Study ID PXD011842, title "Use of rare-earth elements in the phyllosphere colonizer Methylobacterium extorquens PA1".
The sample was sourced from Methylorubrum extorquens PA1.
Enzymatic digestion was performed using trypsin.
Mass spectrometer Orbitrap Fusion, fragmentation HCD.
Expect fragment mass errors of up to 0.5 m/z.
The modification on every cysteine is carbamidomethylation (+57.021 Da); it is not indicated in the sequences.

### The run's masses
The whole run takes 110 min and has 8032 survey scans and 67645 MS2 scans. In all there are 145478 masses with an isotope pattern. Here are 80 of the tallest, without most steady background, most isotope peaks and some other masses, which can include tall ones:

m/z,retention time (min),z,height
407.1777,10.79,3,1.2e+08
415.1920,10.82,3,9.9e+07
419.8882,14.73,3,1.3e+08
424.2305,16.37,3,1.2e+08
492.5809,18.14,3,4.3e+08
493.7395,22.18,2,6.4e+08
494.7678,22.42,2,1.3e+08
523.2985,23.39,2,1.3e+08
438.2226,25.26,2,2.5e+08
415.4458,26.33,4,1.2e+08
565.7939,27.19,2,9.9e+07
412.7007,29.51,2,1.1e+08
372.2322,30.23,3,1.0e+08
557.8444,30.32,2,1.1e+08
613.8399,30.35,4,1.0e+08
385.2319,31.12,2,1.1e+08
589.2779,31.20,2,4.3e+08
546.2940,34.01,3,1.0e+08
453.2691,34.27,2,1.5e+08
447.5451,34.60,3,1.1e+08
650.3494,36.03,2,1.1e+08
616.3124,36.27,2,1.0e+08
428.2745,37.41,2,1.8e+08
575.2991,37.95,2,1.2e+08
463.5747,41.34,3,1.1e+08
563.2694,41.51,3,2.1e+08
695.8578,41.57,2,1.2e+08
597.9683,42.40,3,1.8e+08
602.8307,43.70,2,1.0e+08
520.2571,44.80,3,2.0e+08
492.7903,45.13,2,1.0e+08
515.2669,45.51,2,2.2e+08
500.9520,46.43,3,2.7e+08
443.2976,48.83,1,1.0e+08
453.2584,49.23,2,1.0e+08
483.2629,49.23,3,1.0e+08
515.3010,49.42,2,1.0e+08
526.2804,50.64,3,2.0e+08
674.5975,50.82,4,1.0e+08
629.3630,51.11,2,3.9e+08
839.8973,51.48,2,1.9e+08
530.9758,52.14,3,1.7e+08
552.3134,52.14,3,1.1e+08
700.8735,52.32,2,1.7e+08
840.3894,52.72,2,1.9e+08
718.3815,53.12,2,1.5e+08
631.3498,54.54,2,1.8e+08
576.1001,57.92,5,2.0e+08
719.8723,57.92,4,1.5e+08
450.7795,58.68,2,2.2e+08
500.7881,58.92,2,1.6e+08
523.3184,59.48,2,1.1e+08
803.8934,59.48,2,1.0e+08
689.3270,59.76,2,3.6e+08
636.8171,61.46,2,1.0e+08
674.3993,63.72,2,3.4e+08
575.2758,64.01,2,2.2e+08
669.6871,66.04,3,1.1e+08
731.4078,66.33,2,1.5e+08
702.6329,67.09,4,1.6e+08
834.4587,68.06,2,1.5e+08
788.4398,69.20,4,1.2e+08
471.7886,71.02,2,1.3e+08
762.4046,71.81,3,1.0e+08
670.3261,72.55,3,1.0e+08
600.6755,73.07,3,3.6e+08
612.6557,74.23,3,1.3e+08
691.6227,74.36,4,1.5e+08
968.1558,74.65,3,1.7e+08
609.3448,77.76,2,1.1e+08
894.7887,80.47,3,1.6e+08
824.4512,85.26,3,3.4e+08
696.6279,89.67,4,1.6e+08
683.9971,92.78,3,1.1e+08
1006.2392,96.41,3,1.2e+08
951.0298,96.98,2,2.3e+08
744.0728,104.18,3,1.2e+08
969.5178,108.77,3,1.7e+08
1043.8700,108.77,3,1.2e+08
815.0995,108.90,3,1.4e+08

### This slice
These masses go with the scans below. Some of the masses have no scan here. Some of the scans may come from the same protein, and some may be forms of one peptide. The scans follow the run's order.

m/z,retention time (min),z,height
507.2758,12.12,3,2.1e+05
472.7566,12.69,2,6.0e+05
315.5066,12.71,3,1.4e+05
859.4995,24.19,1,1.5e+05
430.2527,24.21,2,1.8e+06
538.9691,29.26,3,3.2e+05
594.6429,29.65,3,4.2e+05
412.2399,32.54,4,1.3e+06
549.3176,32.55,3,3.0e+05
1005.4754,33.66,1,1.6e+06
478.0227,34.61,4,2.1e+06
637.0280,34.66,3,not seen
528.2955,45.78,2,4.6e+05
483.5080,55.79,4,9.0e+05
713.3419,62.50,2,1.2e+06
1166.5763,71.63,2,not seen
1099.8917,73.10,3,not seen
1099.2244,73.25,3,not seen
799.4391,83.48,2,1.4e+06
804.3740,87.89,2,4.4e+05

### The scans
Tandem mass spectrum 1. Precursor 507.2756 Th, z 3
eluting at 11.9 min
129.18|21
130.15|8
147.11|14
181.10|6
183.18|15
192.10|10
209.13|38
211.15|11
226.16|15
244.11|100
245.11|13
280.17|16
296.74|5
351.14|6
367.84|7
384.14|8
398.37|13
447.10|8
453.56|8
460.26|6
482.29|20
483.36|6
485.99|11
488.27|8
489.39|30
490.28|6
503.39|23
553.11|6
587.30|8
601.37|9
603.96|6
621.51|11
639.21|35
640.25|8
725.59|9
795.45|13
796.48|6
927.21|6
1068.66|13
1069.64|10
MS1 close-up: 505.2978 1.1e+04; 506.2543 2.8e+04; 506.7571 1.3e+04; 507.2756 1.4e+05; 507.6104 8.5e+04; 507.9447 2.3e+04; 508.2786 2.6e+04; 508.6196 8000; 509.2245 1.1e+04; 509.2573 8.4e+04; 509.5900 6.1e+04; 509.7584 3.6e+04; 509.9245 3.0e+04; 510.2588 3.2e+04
Proposed peptide: AHAAHIGHPIVGDPK, confident, 99%
Labelled peaks:
- 129.18: y1-H2O
- 147.11: y1
- 181.10: a2
- 192.10: b2-NH3
- 209.13: b2
- 226.16: y2-H2O
- 244.11: y2
- 280.17: b3
- 351.14: b4
- 398.37: b8 2+
- 447.10: b9 2+
- 488.27: b5
- 503.39: b10 2+
- 553.11: b11 2+
- 601.37: b6
- 639.21: b13 2+
- 795.45: b8
- 796.48: b8 isotope

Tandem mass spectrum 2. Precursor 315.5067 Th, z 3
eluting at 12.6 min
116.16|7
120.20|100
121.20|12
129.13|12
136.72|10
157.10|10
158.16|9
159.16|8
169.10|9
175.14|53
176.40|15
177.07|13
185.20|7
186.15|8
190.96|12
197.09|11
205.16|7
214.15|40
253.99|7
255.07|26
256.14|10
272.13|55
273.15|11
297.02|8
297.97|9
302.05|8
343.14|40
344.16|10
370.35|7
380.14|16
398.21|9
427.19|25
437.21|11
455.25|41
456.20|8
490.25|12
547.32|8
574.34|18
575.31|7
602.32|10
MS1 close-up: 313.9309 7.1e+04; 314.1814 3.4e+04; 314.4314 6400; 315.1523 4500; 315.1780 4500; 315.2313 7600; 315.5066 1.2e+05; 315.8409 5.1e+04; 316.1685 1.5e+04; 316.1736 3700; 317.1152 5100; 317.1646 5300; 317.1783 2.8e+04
Proposed peptide: RGPSGFAPR, confident, 99%
Labelled peaks:
- 120.20: Imm-F
- 129.13: a1
- 136.72: y2 2+
- 157.10: y1-H2O
- 175.14: y1
- 186.15: a2
- 197.09: b2-NH3
- 214.15: b2
- 272.13: y2
- 343.14: y3
- 398.21: b4
- 437.21: b5-H2O
- 455.25: b5
- 456.20: b5 isotope
- 490.25: y4
- 547.32: y5
- 602.32: b6

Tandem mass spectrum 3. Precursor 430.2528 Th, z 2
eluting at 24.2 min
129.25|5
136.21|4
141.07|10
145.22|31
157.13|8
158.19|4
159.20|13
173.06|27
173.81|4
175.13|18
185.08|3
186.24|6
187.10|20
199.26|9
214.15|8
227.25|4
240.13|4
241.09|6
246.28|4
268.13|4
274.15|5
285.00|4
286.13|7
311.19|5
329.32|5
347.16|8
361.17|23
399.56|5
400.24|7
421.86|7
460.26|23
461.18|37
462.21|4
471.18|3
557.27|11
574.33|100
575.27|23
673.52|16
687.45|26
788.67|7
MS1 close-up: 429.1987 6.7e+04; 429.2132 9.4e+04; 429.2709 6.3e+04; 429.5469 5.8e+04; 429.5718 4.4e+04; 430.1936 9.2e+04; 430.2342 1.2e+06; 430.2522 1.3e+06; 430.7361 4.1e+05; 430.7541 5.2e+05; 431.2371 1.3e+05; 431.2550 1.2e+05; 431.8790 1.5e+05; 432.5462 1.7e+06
Proposed peptide: TAILNTAR, confident, 99%
Labelled peaks:
- 145.22: a2
- 157.13: y1-H2O
- 173.06: b2
- 175.13: y1
- 246.28: y2
- 268.13: b3-H2O
- 286.13: b3
- 347.16: y3
- 461.18: y4
- 462.21: y4 isotope
- 557.27: y5-NH3
- 574.33: y5
- 575.27: y5 isotope
- 687.45: y6

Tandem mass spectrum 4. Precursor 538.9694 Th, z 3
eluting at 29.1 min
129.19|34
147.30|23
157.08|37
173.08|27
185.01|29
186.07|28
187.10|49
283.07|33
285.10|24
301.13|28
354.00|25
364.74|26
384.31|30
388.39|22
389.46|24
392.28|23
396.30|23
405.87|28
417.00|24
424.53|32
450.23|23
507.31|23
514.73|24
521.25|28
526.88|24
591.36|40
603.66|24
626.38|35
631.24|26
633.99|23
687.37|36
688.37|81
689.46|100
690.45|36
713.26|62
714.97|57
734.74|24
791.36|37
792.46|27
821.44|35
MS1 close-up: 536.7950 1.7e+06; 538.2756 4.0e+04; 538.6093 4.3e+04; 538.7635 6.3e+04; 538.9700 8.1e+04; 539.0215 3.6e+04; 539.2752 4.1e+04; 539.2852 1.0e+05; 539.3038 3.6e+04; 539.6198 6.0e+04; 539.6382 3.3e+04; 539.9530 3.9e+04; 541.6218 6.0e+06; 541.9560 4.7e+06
Proposed peptide: RGVAQGGSTLTQQLAK, confident, 99%
Labelled peaks:
- 129.19: a1 or y1-H2O
- 147.30: y1
- 157.08: b3 2+
- 285.10: b6 2+ or a3
- 384.31: b4
- 514.73: b11 2+ or y10-H2O 2+
- 626.38: b7
- 633.99: b13-H2O 2+
- 688.37: y6
- 713.26: b8
- 734.74: b15 2+

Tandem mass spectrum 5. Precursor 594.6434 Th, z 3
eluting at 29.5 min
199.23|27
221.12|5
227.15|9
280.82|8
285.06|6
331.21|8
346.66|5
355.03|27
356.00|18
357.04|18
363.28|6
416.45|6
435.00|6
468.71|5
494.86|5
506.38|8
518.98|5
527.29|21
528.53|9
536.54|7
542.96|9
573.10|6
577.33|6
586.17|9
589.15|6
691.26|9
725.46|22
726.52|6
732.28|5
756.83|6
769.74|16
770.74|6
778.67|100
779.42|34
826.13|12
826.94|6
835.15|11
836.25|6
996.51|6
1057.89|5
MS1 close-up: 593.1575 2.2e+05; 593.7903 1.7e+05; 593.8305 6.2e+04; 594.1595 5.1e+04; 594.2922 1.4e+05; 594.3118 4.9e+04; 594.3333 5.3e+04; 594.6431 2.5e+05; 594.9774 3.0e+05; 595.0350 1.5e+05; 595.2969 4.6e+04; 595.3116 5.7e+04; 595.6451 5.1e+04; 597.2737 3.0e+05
Proposed peptide: LLTENRDNTPTPTGPR, fairly confident, 90%
Labelled peaks:
- 199.23: a2
- 227.15: b2
- 363.28: y7 2+
- 527.29: y5
- 725.46: y7
- 726.52: y7 isotope
- 769.74: y14-H2O 2+ or y14-NH3 2+
- 778.67: y14 2+
- 826.13: y15-H2O 2+ or y8
- 835.15: y15 2+

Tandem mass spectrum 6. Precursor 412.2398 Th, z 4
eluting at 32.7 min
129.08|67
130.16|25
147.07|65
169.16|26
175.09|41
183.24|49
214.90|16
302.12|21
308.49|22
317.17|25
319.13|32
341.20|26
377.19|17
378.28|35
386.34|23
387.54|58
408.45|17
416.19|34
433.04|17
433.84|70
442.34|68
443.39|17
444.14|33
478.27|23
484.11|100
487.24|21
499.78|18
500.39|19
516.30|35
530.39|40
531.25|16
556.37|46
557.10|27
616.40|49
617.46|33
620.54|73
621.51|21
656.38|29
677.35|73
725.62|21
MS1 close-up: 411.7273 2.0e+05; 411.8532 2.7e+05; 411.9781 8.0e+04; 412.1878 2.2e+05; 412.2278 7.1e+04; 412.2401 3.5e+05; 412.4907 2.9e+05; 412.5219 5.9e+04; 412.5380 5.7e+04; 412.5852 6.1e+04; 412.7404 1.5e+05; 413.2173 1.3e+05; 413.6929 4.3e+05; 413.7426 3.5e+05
Proposed peptide: VPPLKLDQPTERPR, confident, 99%
Labelled peaks:
- 169.16: a2
- 175.09: y1
- 214.90: y3 2+
- 378.28: y6 2+
- 442.34: y7 2+
- 484.11: y12 3+
- 499.78: y8 2+
- 516.30: y13 3+
- 556.37: y9 2+
- 557.10: y4
- 620.54: y10 2+
- 677.35: y11 2+
- 725.62: y12 2+

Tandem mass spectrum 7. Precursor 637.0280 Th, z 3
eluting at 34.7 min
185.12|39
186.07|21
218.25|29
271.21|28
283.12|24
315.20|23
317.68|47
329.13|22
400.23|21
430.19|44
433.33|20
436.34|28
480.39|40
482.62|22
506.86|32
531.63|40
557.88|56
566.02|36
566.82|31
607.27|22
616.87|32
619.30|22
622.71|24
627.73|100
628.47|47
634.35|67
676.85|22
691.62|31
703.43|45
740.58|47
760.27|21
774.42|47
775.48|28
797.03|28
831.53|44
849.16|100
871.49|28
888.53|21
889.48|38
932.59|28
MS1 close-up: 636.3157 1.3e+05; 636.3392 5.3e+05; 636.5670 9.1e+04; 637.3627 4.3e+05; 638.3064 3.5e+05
Proposed peptide: LVHRLDKDTAGCLIVAK, confident, 99%
Labelled peaks:
- 185.12: a2
- 218.25: y2
- 430.19: y4
- 619.30: b5
- 703.43: y6
- 740.58: b13 2+
- 760.27: y7
- 797.03: b14 2+
- 831.53: y8
- 849.16: y15 2+
- 932.59: y9

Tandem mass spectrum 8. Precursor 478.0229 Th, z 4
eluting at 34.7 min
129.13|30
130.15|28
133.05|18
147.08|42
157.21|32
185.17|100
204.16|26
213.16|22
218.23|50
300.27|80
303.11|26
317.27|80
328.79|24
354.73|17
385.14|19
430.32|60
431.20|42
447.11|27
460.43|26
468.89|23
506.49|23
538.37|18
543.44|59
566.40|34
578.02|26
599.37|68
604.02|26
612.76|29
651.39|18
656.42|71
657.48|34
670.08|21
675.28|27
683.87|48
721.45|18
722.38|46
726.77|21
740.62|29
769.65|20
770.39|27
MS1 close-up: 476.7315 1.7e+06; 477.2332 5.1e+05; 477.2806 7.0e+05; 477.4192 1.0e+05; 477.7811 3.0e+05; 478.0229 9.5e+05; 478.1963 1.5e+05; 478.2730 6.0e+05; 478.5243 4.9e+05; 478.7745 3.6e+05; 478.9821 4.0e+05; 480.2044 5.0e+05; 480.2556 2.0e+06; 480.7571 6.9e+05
The same neutral mass as scan 7, in a different charge state and at about the same time. The peaks in common include scan 7's b13 2+, y2 and y4.
Proposed peptide: LVHRLDKDTAGCLIVAK, confident, 99%
Labelled peaks:
- 129.13: y1-H2O
- 147.08: y1
- 185.17: a2
- 213.16: b2
- 218.23: y2
- 317.27: y3
- 430.32: y4
- 468.89: y13 3+
- 506.49: b4
- 543.44: y5
- 566.40: y15 3+ or b10-H2O 2+
- 599.37: y16 3+
- 604.02: b11 2+
- 683.87: b12 2+
- 740.62: b13 2+

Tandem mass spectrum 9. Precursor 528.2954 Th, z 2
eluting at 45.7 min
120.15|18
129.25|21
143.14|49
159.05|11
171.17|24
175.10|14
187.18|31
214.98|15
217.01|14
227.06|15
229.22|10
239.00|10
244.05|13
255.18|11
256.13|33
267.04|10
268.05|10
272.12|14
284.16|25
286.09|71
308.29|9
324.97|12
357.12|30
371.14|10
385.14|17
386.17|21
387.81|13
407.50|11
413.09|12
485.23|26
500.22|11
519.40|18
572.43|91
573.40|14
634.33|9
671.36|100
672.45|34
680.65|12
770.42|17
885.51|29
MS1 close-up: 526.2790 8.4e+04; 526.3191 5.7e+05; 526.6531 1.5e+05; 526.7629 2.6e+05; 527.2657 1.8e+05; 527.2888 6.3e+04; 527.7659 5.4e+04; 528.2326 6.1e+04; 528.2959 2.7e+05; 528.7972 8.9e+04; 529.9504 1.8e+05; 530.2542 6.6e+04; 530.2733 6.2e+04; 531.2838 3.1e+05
Proposed peptide: GLDVVSVNPR, confident, 99%
Labelled peaks:
- 143.14: a2
- 171.17: b2
- 175.10: y1
- 255.18: y2-NH3
- 272.12: y2
- 286.09: b3
- 357.12: a4
- 385.14: b4
- 386.17: y3
- 485.23: y4
- 519.40: prec-H2O 2+
- 572.43: y5
- 573.40: y5 isotope
- 671.36: y6
- 672.45: y6 isotope
- 770.42: y7
- 885.51: y8

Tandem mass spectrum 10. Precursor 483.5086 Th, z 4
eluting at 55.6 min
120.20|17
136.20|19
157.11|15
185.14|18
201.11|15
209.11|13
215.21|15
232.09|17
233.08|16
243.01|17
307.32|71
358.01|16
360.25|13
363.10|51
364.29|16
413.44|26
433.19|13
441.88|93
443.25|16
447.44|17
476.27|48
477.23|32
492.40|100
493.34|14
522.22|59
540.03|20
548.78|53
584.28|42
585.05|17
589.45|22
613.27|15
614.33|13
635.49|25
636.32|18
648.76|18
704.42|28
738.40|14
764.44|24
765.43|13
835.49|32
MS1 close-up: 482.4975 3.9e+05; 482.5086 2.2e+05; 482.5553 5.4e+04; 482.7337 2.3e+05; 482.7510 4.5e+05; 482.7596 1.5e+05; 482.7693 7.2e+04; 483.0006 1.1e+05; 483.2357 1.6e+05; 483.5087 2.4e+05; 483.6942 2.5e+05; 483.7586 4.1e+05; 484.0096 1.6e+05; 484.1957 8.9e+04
Proposed peptide: HVDGLLEALTGPDGQRPR, confident, 99%
Labelled peaks:
- 157.11: y1-H2O
- 209.11: a2
- 307.32: y5 2+
- 413.44: y7 2+
- 433.19: y12 3+
- 441.88: y8 2+
- 492.40: y9 2+
- 522.22: b5
- 548.78: y10 2+
- 584.28: y11 2+
- 613.27: y5
- 635.49: b6
- 648.76: y12 2+
- 764.44: b7
- 765.43: b7 isotope
- 835.49: b8

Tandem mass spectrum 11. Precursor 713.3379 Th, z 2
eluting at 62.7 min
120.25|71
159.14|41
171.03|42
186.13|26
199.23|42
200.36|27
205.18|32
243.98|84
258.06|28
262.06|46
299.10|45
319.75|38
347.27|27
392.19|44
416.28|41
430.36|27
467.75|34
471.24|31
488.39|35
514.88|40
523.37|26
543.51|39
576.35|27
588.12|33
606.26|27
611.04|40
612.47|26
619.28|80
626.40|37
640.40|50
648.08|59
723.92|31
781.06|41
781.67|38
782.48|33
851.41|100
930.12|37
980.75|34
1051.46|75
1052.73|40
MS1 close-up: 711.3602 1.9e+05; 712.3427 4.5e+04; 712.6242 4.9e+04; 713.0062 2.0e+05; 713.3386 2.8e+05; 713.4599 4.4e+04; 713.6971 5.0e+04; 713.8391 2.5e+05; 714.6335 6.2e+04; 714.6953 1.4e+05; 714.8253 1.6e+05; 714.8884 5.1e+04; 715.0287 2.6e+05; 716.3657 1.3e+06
Proposed peptide: FGGLAETMDESIR, confident, 99%
Labelled peaks:
- 205.18: b2
- 262.06: b3
- 347.27: a4
- 619.28: y5
- 851.41: y7
- 1051.46: y9

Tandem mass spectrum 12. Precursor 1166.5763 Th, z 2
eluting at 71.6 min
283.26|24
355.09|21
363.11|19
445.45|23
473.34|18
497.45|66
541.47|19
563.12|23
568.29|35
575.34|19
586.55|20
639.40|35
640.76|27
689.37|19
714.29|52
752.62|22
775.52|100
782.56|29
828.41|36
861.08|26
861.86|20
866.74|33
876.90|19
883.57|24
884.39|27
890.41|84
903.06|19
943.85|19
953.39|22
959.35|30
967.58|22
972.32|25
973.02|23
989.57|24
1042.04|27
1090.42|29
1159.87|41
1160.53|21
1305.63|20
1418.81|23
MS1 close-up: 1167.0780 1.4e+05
Proposed peptide: AAASATLASGVQTLTVDPDEAGMR, fairly confident, 90%
Labelled peaks:
- 283.26: b4-H2O
- 363.11: y3
- 445.45: a6
- 473.34: b6
- 563.12: y5
- 568.29: b7-H2O
- 586.55: b7
- 639.40: b8-H2O
- 775.52: y7
- 890.41: y8
- 972.32: y9-NH3 or y19-H2O 2+
- 989.57: y9
- 1090.42: y10

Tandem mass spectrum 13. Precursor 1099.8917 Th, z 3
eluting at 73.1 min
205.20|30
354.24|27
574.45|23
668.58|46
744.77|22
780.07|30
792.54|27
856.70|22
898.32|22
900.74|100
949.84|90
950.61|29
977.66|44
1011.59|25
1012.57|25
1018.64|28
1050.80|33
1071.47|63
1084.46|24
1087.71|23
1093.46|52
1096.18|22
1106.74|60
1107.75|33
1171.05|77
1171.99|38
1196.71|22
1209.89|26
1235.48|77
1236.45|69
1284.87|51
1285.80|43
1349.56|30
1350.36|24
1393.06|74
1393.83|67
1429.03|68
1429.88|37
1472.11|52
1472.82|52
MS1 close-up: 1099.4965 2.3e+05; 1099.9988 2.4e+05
Proposed peptide: GPAQSASEVEQASGVSVFRPDGSTAPDAPVIIR with an M+2 precursor, leaning, 80%; or GPAQSASEVEQ(deam)ASGVSVFRPDGSTAPDAPVIIR with an M+1 precursor, doubtful, 10%
The extra dalton could be deamidation or an isotope peak.
Labelled peaks (best match):
- 354.24: b4
- 668.58: y6
- 856.70: y16 2+
- 949.84: y18 2+
- 1050.80: b21 2+
- 1071.47: y21 2+
- 1084.46: b11
- 1093.46: prec-H2O 3+
- 1106.74: y22 2+
- 1171.05: y23 2+
- 1196.71: y12
- 1235.48: y24 2+
- 1284.87: y25 2+
- 1349.56: y26 2+
- 1393.06: y27 2+
- 1472.11: y29 2+

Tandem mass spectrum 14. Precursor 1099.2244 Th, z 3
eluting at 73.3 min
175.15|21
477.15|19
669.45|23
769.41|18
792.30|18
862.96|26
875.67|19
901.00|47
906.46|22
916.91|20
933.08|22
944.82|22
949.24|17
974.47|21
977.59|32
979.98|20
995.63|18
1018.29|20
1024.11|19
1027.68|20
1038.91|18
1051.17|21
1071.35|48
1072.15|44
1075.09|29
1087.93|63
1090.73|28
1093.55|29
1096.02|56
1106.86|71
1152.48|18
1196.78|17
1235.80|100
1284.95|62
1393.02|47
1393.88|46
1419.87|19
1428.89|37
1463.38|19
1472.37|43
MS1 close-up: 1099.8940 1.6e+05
Proposed peptide: GPAQSASEVEQASGVSVFRPDGSTAPDAPVIIR, fairly confident, 90%
Labelled peaks:
- 175.15: y1
- 906.46: y17 2+
- 944.82: b19 2+
- 1027.68: y20 2+
- 1071.35: y21 2+
- 1093.55: prec-H2O 3+
- 1106.86: y22 2+
- 1196.78: y12
- 1284.95: y25 2+
- 1393.02: y27 2+

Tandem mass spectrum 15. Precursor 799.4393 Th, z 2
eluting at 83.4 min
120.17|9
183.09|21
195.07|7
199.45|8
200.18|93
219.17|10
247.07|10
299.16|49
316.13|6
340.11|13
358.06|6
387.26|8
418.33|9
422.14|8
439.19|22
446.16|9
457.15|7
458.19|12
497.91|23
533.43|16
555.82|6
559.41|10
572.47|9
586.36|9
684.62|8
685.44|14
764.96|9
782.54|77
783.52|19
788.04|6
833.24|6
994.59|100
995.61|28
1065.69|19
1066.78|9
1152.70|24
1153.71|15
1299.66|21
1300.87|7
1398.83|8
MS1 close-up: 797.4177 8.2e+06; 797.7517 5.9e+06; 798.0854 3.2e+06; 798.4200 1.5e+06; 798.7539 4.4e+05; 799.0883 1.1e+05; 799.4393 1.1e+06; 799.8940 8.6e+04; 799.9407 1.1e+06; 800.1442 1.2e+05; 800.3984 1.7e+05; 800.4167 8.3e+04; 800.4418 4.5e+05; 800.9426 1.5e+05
Proposed peptide: AQVFSAPDPLNLGLR, confident, 99%
Labelled peaks:
- 120.17: Imm-F
- 183.09: b2-NH3
- 200.18: b2
- 299.16: b3
- 418.33: a4
- 446.16: b4
- 458.19: y4
- 497.91: y9 2+
- 533.43: b5 or y10 2+
- 572.47: y5
- 586.36: b6-H2O
- 685.44: y6
- 782.54: y7
- 783.52: y7 isotope
- 994.59: y9
- 995.61: y9 isotope
- 1065.69: y10
- 1066.78: y10 isotope
- 1152.70: y11
- 1153.71: y11 isotope
- 1299.66: y12
- 1398.83: y13

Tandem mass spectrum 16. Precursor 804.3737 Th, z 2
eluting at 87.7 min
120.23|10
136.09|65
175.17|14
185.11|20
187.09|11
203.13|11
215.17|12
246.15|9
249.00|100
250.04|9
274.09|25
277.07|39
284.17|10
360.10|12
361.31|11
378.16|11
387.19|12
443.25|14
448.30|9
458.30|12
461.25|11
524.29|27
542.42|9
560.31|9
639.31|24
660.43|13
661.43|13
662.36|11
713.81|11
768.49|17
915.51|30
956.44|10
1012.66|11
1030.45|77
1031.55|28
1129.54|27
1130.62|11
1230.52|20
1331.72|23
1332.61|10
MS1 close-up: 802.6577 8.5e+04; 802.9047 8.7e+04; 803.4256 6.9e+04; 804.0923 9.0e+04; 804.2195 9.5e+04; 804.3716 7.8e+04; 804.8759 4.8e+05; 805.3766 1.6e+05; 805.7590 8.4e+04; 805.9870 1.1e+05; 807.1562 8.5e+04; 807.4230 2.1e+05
Proposed peptide: YLTTVDFEDYWR, confident, 99%
Labelled peaks:
- 120.23: Imm-F
- 175.17: y1
- 249.00: a2
- 277.07: b2
- 360.10: b3-H2O
- 378.16: b3
- 458.30: y6 2+
- 461.25: b4-H2O
- 524.29: y3
- 560.31: b5-H2O
- 639.31: y4
- 768.49: y5
- 915.51: y6
- 1030.45: y7
- 1031.55: y7 isotope
- 1129.54: y8
- 1130.62: y8 isotope
- 1230.52: y9
- 1331.72: y10
- 1332.61: y10 isotope

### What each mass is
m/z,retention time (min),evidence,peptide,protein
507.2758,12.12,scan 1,AHAAHIGHPIVGDPK,Ribosomal large subunit pseudouridine synthase D (A0A2N9AH22)
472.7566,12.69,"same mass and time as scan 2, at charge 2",RGPSGFAPR,Ribosomal large subunit pseudouridine synthase D (A0A2N9AH22)
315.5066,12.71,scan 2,RGPSGFAPR,Ribosomal large subunit pseudouridine synthase D (A0A2N9AH22)
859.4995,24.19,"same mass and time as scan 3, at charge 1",TAILNTAR,"Alpha-1,4 glucan phosphorylase (B7KYE1)"
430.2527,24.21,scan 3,TAILNTAR,"Alpha-1,4 glucan phosphorylase (B7KYE1)"
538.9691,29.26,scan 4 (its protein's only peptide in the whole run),RGVAQGGSTLTQQLAK,PBP1A family penicillin-binding protein (A0AAX3WHN3) (rests on one peptide)
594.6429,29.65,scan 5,LLTENRDNTPTPTGPR,rsgA
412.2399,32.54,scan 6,VPPLKLDQPTERPR,Ribosomal large subunit pseudouridine synthase D (A0A2N9AH22)
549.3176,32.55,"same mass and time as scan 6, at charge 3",VPPLKLDQPTERPR,Ribosomal large subunit pseudouridine synthase D (A0A2N9AH22)
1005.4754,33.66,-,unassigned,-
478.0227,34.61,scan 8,LVHRLDKDTAGCLIVAK,Ribosomal large subunit pseudouridine synthase D (A0A2N9AH22)
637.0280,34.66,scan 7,LVHRLDKDTAGCLIVAK,Ribosomal large subunit pseudouridine synthase D (A0A2N9AH22)
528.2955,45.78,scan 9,GLDVVSVNPR,rsgA
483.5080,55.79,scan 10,HVDGLLEALTGPDGQRPR,Ribosomal large subunit pseudouridine synthase D (A0A2N9AH22)
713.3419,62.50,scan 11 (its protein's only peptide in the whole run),FGGLAETMDESIR,ornithine decarboxylase (A0A2N9AT16) (rests on one peptide)
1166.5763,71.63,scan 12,AAASATLASGVQTLTVDPDEAGMR,Ribosomal large subunit pseudouridine synthase D (A0A2N9AH22)
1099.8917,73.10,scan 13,GPAQSASEVEQASGVSVFRPDGSTAPDAPVIIR with an M+2 precursor (uncertain),Divergent polysaccharide deacetylase family protein (A0AAX3WPR1)
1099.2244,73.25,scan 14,GPAQSASEVEQASGVSVFRPDGSTAPDAPVIIR,Divergent polysaccharide deacetylase family protein (A0AAX3WPR1)
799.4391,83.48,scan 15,AQVFSAPDPLNLGLR,"3',5'-cyclic-nucleotide phosphodiesterase (A0AAX3WF28)"
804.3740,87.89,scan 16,YLTTVDFEDYWR,"Alpha-1,4 glucan phosphorylase (B7KYE1)"

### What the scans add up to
- Scans 1, 2, 6, 7, 8, 10 and 12: 6 peptides of Ribosomal large subunit pseudouridine synthase D (TK0001_0061, A0A2N9AH22, Methylorubrum extorquens). These scans cover residues 14-22, 130-153, 200-213, 256-290 and 386-400 of its 468 residues.
- Scans 3 and 16: 2 peptides of Alpha-1,4 glucan phosphorylase (Mchl_2304, B7KYE1, Methylorubrum extorquens). These scans cover residues 785-796 and 814-821 of its 844 residues.
- Scans 5 and 9: 2 peptides of Small ribosomal subunit biogenesis GTPase RsgA (rsgA, A0AAX3WJV6, Methylorubrum extorquens). These scans cover residues 172-181 and 322-337 of its 344 residues.